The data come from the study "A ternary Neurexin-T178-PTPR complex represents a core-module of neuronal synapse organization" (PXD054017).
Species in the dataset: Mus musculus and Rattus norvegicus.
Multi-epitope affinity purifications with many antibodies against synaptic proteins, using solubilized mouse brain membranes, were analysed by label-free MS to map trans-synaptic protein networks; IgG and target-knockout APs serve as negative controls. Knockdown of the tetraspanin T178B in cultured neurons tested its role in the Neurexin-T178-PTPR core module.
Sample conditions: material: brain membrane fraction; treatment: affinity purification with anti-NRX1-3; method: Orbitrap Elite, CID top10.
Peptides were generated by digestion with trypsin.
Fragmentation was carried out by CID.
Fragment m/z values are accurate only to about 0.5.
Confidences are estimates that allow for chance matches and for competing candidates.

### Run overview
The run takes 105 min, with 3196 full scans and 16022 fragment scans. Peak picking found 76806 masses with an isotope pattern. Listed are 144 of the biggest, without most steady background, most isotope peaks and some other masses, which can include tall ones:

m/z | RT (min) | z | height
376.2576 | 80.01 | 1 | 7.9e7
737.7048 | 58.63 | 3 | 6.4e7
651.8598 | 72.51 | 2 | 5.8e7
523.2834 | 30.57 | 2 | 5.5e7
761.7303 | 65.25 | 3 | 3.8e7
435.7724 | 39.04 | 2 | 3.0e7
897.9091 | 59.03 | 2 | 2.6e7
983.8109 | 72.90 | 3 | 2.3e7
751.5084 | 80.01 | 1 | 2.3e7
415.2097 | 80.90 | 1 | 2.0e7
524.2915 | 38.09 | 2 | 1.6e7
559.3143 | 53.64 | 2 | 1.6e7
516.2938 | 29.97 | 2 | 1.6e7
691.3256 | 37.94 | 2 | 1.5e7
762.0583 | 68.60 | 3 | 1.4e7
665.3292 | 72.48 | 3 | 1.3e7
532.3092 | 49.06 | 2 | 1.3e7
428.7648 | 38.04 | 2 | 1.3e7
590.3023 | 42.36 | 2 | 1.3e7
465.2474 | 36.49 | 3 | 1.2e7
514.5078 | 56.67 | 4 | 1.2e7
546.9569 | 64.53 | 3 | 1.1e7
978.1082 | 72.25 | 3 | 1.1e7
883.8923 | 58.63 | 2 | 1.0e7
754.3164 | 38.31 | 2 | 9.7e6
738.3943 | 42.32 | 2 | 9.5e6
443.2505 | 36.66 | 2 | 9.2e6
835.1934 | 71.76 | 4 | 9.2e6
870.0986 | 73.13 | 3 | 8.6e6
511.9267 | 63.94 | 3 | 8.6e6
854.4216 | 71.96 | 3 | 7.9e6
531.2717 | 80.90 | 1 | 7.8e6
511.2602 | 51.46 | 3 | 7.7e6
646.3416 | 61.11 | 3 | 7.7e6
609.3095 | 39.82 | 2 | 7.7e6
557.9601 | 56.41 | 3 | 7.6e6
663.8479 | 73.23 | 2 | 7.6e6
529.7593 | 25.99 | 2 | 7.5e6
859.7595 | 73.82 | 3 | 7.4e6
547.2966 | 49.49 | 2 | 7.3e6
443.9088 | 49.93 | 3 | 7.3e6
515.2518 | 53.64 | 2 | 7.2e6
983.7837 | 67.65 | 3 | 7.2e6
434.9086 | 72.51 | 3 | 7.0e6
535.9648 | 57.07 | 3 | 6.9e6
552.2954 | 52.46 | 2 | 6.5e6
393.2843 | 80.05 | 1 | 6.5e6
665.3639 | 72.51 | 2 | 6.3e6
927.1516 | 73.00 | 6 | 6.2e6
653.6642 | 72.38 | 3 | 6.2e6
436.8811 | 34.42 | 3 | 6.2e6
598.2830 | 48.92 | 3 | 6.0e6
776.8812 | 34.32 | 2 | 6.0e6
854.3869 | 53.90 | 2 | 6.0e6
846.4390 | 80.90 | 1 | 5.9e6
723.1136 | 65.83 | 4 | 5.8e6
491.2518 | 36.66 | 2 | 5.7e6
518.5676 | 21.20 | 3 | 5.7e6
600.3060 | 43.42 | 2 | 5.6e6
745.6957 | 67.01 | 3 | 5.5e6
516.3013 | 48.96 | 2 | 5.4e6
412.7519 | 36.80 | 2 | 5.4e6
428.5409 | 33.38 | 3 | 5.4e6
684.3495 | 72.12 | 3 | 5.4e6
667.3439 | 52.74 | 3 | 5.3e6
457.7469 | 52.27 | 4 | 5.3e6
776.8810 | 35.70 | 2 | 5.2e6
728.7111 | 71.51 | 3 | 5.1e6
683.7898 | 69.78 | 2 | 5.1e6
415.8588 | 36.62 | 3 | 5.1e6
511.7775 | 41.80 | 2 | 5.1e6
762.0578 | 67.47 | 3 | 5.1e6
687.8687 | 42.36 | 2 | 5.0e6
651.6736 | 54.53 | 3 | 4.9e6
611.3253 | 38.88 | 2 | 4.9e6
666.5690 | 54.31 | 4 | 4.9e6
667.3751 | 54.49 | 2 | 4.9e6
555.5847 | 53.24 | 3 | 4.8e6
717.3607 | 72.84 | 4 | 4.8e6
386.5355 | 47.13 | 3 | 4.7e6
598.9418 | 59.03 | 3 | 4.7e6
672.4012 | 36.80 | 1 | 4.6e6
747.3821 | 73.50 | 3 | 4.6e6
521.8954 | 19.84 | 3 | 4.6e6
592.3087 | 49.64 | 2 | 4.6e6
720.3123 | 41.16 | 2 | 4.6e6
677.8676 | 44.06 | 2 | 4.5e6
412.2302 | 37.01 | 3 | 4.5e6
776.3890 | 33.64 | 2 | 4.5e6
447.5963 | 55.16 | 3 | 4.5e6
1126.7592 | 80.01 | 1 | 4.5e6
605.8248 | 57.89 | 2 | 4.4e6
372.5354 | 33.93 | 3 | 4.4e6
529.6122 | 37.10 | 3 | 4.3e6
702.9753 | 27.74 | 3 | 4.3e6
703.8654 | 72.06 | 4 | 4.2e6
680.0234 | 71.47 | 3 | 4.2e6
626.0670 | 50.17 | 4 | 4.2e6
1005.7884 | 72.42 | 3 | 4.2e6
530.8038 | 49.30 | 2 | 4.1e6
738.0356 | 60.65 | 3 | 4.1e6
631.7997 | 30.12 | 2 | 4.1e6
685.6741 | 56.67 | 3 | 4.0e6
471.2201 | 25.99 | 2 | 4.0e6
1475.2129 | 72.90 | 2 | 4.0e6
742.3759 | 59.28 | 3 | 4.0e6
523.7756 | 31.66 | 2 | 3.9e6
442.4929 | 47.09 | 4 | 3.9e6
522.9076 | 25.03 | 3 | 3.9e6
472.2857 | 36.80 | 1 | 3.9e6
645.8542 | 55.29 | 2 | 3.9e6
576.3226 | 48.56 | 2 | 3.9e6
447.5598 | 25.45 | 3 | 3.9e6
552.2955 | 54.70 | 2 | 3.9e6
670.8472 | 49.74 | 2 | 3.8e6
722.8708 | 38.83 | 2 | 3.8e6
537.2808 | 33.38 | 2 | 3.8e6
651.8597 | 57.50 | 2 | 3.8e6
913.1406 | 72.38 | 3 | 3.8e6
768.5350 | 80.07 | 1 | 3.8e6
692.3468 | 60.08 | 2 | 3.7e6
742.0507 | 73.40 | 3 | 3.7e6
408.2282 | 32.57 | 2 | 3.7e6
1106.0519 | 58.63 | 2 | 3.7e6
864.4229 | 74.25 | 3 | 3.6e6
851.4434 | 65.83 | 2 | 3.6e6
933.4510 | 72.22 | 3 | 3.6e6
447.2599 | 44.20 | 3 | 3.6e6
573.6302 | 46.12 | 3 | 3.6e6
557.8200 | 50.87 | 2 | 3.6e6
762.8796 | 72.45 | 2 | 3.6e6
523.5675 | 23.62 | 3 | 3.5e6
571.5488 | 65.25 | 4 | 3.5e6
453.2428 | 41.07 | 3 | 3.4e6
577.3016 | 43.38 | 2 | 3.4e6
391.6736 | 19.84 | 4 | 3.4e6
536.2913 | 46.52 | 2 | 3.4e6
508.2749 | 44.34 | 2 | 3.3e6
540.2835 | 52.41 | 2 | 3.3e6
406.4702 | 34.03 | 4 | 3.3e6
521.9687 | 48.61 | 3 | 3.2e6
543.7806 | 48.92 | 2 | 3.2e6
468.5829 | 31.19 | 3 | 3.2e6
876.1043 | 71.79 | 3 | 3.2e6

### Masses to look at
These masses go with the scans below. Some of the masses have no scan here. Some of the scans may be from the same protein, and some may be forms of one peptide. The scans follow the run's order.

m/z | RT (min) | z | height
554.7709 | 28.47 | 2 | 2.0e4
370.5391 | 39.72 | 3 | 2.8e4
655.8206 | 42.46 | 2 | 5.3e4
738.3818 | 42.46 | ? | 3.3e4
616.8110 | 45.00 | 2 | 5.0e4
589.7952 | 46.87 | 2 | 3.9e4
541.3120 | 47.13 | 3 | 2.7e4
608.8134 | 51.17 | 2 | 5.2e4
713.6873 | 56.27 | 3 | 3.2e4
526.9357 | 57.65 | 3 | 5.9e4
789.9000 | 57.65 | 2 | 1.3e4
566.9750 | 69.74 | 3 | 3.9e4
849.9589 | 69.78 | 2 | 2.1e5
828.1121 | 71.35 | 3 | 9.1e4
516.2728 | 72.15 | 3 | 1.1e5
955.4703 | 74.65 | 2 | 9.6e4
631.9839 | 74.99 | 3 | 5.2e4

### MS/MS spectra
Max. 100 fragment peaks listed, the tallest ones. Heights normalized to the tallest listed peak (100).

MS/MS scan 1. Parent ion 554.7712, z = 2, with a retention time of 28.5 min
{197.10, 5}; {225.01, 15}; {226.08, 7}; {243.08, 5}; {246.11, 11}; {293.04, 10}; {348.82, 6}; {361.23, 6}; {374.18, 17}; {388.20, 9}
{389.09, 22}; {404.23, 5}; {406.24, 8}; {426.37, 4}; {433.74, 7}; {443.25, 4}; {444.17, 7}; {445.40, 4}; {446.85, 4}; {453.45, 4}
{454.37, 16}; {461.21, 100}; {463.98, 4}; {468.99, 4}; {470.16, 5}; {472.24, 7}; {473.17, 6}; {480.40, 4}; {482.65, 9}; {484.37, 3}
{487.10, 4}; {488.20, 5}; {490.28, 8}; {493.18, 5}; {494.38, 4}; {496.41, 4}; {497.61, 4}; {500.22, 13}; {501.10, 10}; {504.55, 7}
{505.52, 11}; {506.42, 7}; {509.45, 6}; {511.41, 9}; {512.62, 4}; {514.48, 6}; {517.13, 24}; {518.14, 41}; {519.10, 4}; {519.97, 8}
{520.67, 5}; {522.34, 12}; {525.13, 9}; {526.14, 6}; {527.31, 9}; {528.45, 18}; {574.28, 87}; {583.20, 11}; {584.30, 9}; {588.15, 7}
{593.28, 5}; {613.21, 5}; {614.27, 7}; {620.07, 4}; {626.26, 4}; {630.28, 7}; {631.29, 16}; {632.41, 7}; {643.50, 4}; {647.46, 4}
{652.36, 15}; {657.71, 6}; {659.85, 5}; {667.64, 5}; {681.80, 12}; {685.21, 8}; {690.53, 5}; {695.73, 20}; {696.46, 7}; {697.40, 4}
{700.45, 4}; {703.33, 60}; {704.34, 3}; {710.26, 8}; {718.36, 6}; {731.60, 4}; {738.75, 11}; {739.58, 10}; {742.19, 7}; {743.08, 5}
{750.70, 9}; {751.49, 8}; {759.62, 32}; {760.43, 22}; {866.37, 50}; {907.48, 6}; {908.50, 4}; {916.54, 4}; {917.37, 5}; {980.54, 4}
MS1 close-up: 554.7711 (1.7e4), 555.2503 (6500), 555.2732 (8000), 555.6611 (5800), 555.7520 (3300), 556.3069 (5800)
Best hit: QNYELSQAR
Est. probability: 99%
Peak labels:
b2-H2O: 225.01
b2: 243.08
y2: 246.11
y3: 374.18
b3-H2O: 388.20
b3-NH3: 389.09
b3: 406.24
y4-H2O: 443.25
y4-NH3: 444.17
y4: 461.21
b4-H2O: 517.13
b4-NH3: 518.14
b4-NH3 13C: 519.10
y5: 574.28
b5-H2O: 630.28
b5-NH3: 631.29
b5-NH3 13C: 632.41
y6: 703.33
y6 13C: 704.34
b6-NH3: 718.36
y7: 866.37
b8-NH3: 917.37
y8: 980.54

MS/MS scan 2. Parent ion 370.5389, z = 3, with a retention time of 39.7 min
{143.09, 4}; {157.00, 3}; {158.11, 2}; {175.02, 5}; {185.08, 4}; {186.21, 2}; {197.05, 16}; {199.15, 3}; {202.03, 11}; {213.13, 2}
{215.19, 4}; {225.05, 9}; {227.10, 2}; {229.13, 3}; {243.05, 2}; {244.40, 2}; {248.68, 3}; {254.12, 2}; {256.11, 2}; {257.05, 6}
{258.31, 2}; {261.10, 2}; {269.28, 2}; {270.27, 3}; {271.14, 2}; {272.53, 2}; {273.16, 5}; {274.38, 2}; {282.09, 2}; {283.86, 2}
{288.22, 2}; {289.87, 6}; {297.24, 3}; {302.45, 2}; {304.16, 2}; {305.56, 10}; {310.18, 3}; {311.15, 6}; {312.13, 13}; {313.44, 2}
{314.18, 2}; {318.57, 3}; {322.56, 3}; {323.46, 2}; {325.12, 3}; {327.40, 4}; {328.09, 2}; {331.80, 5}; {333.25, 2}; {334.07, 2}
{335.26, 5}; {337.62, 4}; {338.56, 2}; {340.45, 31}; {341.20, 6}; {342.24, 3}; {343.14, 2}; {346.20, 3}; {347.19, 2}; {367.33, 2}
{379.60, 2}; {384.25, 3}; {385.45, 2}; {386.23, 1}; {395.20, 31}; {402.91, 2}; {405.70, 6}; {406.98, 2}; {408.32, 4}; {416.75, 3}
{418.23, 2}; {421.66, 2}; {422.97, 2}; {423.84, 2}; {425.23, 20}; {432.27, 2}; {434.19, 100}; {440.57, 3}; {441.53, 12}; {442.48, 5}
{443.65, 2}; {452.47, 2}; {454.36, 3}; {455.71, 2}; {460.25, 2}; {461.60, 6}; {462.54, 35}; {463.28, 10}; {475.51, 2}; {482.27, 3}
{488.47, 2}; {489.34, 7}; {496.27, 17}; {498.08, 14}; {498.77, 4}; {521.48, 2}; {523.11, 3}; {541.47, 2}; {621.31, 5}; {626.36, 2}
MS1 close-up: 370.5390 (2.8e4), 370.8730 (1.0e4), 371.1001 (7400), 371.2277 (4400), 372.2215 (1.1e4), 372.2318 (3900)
Best hit: EIGISNALHR
Est. probability: 99%
Peak labels:
y1: 175.02
b2-H2O: 225.05
b2: 243.05
y5++: 305.56
y2: 312.13
b4-H2O: 395.20
y3: 425.23
y8++: 434.19
y4: 496.27

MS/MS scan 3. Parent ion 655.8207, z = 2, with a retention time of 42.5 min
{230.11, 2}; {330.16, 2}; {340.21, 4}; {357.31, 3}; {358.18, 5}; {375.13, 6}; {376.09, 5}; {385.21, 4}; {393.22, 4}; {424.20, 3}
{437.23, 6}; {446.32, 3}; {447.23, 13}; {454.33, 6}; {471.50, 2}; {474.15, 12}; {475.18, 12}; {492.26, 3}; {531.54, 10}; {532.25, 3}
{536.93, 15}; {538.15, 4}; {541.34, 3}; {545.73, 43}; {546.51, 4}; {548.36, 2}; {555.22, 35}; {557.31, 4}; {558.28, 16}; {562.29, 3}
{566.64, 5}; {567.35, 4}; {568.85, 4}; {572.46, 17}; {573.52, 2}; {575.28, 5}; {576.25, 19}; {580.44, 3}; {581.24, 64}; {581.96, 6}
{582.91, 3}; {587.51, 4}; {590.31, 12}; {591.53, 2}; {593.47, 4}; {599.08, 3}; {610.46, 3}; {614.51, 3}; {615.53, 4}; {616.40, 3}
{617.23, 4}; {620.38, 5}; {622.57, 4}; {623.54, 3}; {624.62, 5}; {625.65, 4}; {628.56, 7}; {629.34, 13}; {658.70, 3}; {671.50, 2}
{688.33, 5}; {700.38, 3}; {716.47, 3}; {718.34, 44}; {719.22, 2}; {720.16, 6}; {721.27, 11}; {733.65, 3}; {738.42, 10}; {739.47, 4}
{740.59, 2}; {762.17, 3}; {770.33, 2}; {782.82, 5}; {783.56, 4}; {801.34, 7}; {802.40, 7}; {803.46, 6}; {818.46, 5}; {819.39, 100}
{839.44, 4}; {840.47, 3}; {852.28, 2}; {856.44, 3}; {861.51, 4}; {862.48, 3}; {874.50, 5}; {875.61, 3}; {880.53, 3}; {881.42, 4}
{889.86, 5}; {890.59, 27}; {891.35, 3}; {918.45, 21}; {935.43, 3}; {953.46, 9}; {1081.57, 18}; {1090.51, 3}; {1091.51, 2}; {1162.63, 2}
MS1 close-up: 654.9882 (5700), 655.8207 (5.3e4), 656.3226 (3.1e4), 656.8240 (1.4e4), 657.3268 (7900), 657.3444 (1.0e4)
Best hit: QTYVTYTNHAI
Est. probability: 99%
Peak labels:
b2: 230.11
y3: 340.21
b3-H2O: 375.13
b3: 393.22
y4-NH3: 437.23
y4: 454.33
b4-H2O: 474.15
b4-NH3: 475.18
b4: 492.26
b9-H2O++: 545.73
y5: 555.22
b5-H2O: 575.28
b5-NH3: 576.25
b10-H2O++: 581.24
b10++: 590.31
y6-H2O: 700.38
y6: 718.34
y6 13C: 719.22
b6-H2O: 738.42
b6-H2O 13C: 739.47
y7-H2O: 801.34
y7: 819.39
b7-H2O: 839.44
b7-H2O 13C: 840.47
y8: 918.45
b8-H2O: 953.46
y9: 1081.57
b9-H2O: 1090.51

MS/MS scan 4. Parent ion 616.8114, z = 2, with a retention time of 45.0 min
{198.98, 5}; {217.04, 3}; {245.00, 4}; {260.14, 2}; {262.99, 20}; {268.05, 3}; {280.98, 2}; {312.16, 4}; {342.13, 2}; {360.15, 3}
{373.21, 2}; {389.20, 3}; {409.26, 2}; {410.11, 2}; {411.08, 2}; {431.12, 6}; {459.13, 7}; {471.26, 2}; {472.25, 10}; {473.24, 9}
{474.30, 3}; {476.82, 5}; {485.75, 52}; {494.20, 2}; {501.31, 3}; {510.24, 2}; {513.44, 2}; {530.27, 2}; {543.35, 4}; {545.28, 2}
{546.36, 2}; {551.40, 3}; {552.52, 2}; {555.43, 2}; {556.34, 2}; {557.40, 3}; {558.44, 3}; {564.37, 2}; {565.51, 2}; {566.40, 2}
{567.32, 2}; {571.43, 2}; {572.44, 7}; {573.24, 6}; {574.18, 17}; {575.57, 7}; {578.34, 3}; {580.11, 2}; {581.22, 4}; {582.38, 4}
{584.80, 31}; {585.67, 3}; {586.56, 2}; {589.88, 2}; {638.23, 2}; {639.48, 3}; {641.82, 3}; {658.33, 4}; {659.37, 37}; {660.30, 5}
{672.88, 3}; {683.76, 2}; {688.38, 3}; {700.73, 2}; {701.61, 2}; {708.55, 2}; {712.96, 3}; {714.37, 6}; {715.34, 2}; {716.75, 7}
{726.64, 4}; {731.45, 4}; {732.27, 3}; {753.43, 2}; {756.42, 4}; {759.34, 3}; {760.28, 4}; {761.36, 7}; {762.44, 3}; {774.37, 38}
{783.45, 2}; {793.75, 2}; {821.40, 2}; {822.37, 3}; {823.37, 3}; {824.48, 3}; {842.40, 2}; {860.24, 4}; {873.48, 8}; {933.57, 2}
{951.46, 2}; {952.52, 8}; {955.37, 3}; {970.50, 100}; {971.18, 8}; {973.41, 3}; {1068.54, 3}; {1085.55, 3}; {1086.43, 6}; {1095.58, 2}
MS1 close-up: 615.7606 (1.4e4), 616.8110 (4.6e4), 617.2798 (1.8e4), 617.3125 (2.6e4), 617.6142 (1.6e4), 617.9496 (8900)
Best hit: M(ox)DPVDGTQLLK
Est. probability: 99%
Peak labels:
b2-H2O: 245.00
y2: 260.14
b2: 262.99
b3: 360.15
y3: 373.21
a4: 431.12
b4: 459.13
y9++: 485.75
y4: 501.31
b5: 574.18
y6: 659.37
y6 13C: 660.30
b7: 732.27
y7-H2O: 756.42
y7: 774.37
b8: 860.24
y8: 873.48
y9-H2O: 952.52
b9-H2O: 955.37
y9: 970.50
b9: 973.41
y10: 1085.55
b10: 1086.43

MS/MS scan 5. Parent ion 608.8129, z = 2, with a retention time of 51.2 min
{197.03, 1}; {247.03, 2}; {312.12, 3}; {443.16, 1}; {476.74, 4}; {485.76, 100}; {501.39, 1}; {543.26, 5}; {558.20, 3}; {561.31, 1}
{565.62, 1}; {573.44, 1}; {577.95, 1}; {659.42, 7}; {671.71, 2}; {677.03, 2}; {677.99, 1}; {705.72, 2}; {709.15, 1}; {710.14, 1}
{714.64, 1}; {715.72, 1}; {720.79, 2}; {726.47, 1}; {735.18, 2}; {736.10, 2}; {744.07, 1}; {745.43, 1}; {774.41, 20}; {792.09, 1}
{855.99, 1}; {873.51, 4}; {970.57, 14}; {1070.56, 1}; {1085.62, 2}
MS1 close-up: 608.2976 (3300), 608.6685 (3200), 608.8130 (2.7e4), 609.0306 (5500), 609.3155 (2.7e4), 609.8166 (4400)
Compared with scan 4, this peptide measures about 16.00 Da lighter. Shared peaks include that scan's y4, y6, y7, y8, y9 and y9++. Shifted by that mass: that scan's b2 to 247.03, b5 to 558.20, b10 to 1070.56.
Best hit: MDPVDGTQLLK
Est. probability: 99%
Peak labels:
b2: 247.03
y9-H2O++: 476.74
y9++: 485.76
y4: 501.39
y10++: 543.26
b5: 558.20
y6: 659.42
y7: 774.41
y8: 873.51
y9: 970.57
b10: 1070.56

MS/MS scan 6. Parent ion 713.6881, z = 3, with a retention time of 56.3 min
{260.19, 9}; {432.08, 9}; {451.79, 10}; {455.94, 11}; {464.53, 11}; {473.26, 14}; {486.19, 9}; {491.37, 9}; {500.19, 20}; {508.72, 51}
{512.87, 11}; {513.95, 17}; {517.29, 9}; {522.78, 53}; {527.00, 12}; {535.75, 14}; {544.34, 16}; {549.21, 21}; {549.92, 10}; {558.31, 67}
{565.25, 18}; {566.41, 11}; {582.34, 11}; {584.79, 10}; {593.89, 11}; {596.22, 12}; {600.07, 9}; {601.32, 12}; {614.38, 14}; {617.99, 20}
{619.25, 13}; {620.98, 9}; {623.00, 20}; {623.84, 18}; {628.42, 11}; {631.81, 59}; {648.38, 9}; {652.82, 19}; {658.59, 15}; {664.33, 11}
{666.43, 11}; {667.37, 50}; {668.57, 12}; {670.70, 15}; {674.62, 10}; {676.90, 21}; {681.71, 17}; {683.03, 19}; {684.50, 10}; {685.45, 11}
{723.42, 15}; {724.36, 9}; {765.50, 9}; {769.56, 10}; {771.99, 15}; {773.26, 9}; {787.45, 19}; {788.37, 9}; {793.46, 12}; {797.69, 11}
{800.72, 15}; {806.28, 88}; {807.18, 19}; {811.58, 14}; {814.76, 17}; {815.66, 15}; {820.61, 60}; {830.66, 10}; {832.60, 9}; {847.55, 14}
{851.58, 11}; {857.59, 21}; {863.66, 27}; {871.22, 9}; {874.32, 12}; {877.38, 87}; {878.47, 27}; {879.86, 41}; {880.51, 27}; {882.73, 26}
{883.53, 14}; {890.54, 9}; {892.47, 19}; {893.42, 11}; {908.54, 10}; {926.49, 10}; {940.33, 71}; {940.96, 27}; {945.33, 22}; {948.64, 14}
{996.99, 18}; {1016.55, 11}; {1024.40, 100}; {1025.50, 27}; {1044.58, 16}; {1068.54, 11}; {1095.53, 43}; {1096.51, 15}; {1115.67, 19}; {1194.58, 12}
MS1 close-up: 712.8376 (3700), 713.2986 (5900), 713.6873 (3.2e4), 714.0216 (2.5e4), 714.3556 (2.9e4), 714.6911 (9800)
Best hit: no peptide assigned

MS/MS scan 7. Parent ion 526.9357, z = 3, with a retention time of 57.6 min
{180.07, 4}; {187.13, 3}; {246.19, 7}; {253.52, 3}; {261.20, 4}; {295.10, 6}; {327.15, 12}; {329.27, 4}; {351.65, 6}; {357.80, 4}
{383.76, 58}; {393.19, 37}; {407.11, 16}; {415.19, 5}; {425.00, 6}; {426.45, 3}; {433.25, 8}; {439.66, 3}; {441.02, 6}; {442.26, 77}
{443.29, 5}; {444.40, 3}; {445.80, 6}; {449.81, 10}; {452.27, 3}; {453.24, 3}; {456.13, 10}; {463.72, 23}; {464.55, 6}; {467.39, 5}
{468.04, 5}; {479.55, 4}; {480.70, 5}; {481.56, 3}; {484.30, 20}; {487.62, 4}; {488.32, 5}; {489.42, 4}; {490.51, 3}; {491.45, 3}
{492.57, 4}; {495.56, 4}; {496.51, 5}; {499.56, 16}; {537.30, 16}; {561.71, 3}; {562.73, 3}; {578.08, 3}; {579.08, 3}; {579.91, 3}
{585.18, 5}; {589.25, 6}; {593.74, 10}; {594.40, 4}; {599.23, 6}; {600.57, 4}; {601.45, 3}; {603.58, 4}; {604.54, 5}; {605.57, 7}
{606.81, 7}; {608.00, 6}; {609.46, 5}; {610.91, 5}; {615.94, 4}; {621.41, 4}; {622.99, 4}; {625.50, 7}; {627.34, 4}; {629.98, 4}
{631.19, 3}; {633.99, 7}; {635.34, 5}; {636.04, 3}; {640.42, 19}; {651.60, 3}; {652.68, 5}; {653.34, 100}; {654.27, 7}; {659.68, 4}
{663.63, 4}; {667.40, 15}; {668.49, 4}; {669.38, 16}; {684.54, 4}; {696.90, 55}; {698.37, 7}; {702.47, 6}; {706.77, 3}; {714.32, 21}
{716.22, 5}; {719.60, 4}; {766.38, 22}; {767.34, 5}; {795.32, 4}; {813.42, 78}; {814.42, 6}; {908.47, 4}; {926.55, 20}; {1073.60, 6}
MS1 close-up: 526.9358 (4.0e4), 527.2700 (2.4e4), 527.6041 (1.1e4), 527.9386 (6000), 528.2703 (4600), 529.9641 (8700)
Best hit: DALREEVLM(ox)LM(ox)AR
Est. probability: 99%
Peak labels:
b2: 187.13
y2: 246.19
y5++: 327.15
y6++: 383.76
y3: 393.19
b7++: 407.11
y7++: 433.25
b4: 456.13
b8++: 463.72
b9++: 537.30
b10++: 593.74
y5-H2O: 635.34
y10++: 640.42
y5: 653.34
y5 13C: 654.27
b11++: 667.40
y11++: 696.90
b6: 714.32
y6: 766.38
y6 13C: 767.34
b7: 813.42
b7 13C: 814.42
b8: 926.55
b9: 1073.60

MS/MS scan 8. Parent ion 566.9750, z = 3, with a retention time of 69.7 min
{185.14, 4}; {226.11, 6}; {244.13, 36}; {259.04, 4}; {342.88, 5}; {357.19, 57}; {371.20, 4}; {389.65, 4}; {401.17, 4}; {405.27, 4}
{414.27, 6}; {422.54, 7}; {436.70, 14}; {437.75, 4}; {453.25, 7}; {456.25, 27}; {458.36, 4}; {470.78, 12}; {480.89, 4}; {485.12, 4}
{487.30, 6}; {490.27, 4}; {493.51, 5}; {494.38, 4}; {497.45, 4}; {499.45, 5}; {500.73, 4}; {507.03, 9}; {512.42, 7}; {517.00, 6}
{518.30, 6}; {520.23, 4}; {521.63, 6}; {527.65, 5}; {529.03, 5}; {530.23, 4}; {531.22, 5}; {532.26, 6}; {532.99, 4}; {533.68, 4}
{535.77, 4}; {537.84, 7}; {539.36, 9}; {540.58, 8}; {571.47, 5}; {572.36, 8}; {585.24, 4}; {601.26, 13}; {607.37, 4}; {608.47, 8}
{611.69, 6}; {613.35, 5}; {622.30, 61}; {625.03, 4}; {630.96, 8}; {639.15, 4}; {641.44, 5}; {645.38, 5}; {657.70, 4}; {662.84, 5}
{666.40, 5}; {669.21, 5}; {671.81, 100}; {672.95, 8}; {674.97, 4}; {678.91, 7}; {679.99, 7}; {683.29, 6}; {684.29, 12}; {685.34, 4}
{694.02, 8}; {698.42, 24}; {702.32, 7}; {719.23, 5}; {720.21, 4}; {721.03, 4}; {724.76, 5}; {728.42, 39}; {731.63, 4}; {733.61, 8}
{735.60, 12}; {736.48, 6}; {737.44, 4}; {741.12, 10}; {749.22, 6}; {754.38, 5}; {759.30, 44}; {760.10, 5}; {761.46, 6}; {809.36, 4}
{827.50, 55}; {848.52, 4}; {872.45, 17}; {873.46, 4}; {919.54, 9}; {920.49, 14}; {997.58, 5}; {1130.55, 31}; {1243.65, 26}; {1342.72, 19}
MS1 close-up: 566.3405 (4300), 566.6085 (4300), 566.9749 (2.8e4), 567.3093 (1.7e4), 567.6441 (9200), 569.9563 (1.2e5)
Best hit: VEGSDITGIEEIVIPK
Est. probability: 99%
Peak labels:
y2-H2O: 226.11
y2: 244.13
y3: 357.19
b9++: 436.70
y4: 456.25
y8++: 470.78
y9++: 499.45
b6: 601.26
b12++: 622.30
b13++: 671.81
b7-H2O: 684.29
b7-H2O 13C: 685.34
y6: 698.42
b7: 702.32
b14++: 728.42
y14++: 735.60
b8: 759.30
b8 13C: 760.10
y7: 827.50
b9: 872.45
b9 13C: 873.46
y9: 997.58
b11: 1130.55
b12: 1243.65
b13: 1342.72

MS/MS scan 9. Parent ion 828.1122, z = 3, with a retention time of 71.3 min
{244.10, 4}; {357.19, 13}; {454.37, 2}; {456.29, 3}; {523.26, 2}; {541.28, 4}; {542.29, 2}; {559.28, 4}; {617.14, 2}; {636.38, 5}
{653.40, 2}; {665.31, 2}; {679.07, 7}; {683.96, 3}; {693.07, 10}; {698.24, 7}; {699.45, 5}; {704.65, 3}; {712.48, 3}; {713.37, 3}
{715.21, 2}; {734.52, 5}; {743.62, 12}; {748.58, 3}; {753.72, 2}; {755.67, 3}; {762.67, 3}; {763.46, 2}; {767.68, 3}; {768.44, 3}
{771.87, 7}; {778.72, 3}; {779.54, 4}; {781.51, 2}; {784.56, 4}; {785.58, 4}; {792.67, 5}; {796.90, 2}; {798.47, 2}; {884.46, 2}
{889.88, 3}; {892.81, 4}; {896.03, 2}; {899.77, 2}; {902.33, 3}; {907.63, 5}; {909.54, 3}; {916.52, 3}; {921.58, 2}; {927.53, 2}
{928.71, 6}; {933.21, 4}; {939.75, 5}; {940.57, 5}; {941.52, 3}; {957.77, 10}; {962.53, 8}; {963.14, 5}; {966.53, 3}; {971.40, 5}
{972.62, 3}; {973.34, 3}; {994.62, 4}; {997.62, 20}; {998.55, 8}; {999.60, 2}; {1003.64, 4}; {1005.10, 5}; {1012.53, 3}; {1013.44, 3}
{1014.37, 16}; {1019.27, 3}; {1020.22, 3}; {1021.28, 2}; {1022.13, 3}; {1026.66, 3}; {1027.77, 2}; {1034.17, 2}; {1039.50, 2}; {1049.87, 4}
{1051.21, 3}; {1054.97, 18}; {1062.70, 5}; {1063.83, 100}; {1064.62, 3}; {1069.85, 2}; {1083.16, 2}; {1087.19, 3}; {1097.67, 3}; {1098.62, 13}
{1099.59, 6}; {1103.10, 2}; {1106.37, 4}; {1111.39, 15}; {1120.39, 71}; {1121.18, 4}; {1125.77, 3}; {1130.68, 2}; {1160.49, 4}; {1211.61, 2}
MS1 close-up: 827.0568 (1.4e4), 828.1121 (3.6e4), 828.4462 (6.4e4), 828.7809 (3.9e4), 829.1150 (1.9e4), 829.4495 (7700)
Against scan 8, the neutral mass is about 783.41 Da heavier. The peaks in common include that scan's y2, y3, y4 and y9. Shifted by that mass, divided by the ion's charge: scan 8's b12++ to 1014.37 (b20++ here), b13++ to 1063.83 (b21++ here), b14++ to 1120.39 (b22++ here).
Best hit: AGTESLPKVEGSDITGIEEIVIPK
Est. probability: 99%
Peak labels:
y2: 244.10
y3: 357.19
y4: 456.29
b6: 559.28
b14++: 693.07
b15++: 743.62
y8: 940.57
y8 13C: 941.52
b19++: 957.77
y18++: 962.53
y9: 997.62
y9 13C: 998.55
b10: 1012.53
b20++: 1014.37
b21-NH3++ or b21-H2O++: 1054.97
b21++: 1063.83
y10: 1098.62
y10 13C: 1099.59
b22-H2O++ or b22-NH3++: 1111.39
b22++: 1120.39
y11: 1211.61

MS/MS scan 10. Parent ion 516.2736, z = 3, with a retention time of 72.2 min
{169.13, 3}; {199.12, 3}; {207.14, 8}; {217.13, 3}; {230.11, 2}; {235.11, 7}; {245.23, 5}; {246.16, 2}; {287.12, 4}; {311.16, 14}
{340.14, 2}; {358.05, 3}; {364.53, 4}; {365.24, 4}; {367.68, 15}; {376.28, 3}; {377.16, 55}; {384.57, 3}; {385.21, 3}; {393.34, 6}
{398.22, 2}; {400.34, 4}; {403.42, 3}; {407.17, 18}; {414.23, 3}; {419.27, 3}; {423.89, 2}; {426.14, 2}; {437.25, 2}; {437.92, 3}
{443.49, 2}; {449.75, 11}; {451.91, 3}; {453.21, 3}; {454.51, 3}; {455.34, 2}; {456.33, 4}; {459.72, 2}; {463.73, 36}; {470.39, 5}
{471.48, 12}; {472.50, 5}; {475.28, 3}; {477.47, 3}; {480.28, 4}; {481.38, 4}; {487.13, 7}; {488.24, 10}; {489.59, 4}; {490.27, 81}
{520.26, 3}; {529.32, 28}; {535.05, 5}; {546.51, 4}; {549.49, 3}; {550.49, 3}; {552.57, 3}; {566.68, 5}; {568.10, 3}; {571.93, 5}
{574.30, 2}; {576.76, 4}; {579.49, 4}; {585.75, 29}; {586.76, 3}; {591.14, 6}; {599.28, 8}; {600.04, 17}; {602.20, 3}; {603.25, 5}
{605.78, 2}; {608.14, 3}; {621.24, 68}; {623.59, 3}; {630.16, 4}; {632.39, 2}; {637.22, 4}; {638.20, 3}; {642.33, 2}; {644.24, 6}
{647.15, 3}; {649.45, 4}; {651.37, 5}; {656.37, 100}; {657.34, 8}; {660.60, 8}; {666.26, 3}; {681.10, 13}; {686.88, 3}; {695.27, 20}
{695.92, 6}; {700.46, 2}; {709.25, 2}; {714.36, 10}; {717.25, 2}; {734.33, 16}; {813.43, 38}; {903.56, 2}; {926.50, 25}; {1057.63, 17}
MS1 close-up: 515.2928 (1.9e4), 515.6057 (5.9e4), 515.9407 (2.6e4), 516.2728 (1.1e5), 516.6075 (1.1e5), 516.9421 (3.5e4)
Relative to scan 7, the neutral mass is about 31.99 Da lighter. The peaks in common include that scan's b4, b6, b7, b7++, b8 and b8++. Shifted by that mass, divided by the ion's charge: that scan's b11++ to 651.37, y5 to 621.24, y5++ to 311.16, y6 to 734.33, y6++ to 367.68.
Best hit: DALREEVLMLMAR
Est. probability: 99%
Peak labels:
y5++: 311.16
y6++: 367.68
y3: 377.16
b7++: 407.17
b4: 456.33
b8++: 463.73
y4: 490.27
b9++: 529.32
b10++: 585.75
y5: 621.24
b11++: 651.37
y11++: 681.10
b12++: 686.88
b6: 714.36
y6: 734.33
b7: 813.43
b8: 926.50
b9: 1057.63

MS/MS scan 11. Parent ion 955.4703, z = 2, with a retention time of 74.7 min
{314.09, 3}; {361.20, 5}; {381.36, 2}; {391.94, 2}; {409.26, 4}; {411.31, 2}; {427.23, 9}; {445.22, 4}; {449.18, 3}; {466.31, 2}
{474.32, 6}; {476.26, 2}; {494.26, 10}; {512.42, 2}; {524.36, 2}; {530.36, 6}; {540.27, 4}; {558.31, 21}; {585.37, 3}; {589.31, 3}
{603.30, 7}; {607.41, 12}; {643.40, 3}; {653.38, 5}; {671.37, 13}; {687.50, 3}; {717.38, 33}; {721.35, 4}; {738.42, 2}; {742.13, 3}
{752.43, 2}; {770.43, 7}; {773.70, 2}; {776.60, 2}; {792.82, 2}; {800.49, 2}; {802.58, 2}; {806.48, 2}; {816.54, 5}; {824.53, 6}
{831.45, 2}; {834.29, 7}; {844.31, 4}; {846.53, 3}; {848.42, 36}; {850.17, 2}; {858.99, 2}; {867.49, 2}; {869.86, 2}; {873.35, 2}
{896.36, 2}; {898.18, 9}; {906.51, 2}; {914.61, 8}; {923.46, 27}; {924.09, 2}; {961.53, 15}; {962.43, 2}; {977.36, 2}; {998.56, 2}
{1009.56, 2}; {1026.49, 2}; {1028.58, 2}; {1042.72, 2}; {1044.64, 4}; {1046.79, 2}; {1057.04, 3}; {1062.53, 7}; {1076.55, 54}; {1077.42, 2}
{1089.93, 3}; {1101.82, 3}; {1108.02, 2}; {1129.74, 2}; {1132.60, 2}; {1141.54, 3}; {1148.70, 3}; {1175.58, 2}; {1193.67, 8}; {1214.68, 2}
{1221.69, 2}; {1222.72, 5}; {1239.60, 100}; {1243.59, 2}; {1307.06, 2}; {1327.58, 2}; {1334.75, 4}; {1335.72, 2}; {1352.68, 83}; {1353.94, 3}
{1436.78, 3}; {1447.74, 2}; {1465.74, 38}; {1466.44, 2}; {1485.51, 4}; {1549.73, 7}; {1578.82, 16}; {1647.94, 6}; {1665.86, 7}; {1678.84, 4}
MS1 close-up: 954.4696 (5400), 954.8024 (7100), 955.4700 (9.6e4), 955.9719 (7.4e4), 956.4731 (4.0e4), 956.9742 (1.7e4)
Best hit: M(ox)PSLIIYDIMNELEGR
Est. probability: 99%
Peak labels:
b3-H2O: 314.09
y3: 361.20
b4-H2O: 427.23
b4: 445.22
y4: 474.32
b5-H2O: 540.27
b5: 558.31
y5-H2O: 585.37
y5: 603.30
a6: 643.40
b6-H2O: 653.38
b6: 671.37
y6: 717.38
a7: 806.48
b7-H2O: 816.54
y7: 848.42
y8: 961.53
y8 13C: 962.43
b9-H2O: 1044.64
b9: 1062.53
y9: 1076.55
y9 13C: 1077.42
b10-H2O: 1175.58
b10: 1193.67
y10: 1239.60
y11-H2O: 1334.75
y11: 1352.68
b12: 1436.78
y12-H2O: 1447.74
y12: 1465.74
b13: 1549.73
y13: 1578.82
y14-H2O: 1647.94
y14: 1665.86
b14: 1678.84

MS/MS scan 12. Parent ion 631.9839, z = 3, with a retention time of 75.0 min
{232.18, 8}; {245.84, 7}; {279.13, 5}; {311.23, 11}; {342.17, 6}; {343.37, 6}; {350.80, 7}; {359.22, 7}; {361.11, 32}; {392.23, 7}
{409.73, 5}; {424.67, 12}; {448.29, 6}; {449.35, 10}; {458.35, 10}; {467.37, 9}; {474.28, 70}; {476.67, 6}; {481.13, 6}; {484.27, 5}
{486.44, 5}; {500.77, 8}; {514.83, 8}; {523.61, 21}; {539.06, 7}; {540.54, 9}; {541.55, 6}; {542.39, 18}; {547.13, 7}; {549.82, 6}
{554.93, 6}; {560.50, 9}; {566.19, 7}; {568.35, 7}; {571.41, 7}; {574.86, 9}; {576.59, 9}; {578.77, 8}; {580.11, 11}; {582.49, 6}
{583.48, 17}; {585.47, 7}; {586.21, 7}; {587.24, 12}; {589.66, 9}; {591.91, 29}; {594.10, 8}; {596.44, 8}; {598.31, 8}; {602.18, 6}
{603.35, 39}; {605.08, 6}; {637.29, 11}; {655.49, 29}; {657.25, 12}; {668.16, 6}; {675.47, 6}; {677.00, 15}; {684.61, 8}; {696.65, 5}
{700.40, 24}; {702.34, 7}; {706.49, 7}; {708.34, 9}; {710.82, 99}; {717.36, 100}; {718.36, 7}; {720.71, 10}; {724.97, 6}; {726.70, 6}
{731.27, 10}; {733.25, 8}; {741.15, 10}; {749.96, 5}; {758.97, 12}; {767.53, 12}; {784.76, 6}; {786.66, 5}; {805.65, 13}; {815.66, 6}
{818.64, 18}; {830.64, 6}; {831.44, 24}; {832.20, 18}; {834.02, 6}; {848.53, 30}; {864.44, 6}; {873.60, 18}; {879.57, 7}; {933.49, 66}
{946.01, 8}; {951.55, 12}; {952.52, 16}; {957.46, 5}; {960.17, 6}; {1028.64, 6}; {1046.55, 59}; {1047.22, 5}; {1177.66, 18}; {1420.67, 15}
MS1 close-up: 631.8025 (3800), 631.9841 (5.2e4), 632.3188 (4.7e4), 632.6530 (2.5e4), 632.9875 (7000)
Relative to scan 11, the neutral mass is about 16.00 Da lighter. Shared peaks include that scan's y3, y4, y5, y6 and y7. Moved by the same mass: scan 11's b5 to 542.39, b6 to 655.49, b9 to 1046.55, b10 to 1177.66, b12 to 1420.67.
Best hit: MPSLIIYDIMNELEGR
Est. probability: 99%
Peak labels:
y2: 232.18
y6++: 359.22
y3: 361.11
y7++: 424.67
b8-H2O++: 458.35
b8++: 467.37
y4: 474.28
b9-H2O++: 514.83
b5: 542.39
b10++: 589.66
y5: 603.35
b6: 655.49
y11++: 677.00
y6-NH3: 700.40
b12++: 710.82
y6: 717.36
y6 13C: 718.36
y12++: 733.25
b13++: 767.53
y7: 848.53
b8: 933.49
b9: 1046.55
b10: 1177.66
b12: 1420.67

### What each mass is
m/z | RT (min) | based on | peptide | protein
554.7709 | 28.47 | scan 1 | QNYELSQAR | Ppfia4
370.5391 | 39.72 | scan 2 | EIGISNALHR | Ppfia4
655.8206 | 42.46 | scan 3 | QTYVTYTNHAI | Grm4
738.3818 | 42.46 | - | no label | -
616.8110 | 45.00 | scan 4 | M(ox)DPVDGTQLLK | Grm4
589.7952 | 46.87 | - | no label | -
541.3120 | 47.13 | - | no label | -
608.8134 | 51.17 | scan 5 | MDPVDGTQLLK | Grm4
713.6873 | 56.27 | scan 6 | no label | -
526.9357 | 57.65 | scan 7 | DALREEVLM(ox)LM(ox)AR | Ptcd3
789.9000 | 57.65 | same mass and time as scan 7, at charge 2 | DALREEVLM(ox)LM(ox)AR | Ptcd3
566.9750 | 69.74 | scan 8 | VEGSDITGIEEIVIPK | Ptcd3
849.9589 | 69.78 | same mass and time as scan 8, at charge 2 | VEGSDITGIEEIVIPK | Ptcd3
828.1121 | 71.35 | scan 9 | AGTESLPKVEGSDITGIEEIVIPK | Ptcd3
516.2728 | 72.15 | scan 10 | DALREEVLMLMAR | Ptcd3
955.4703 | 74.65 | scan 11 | M(ox)PSLIIYDIMNELEGR | Ptcd3
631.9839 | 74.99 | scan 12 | MPSLIIYDIMNELEGR | Ptcd3

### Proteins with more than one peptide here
- Scans 1 and 2: 2 peptides of Liprin-alpha 4 (Ppfia4, B8QI36). These scans cover residues 238-246 and 873-882 of its 1187 residues.
- Scans 3, 4 and 5: 2 peptides of Metabotropic glutamate receptor 4 (Grm4, Q68EF4). These scans cover residues 438-448 and 902-912 of its 912 residues.
- Scans 7, 8, 9, 10, 11 and 12: 4 peptides of Small ribosomal subunit protein mS39 (Ptcd3, Q14C51). These scans cover residues 39-62, 388-403 and 525-537 of its 685 residues.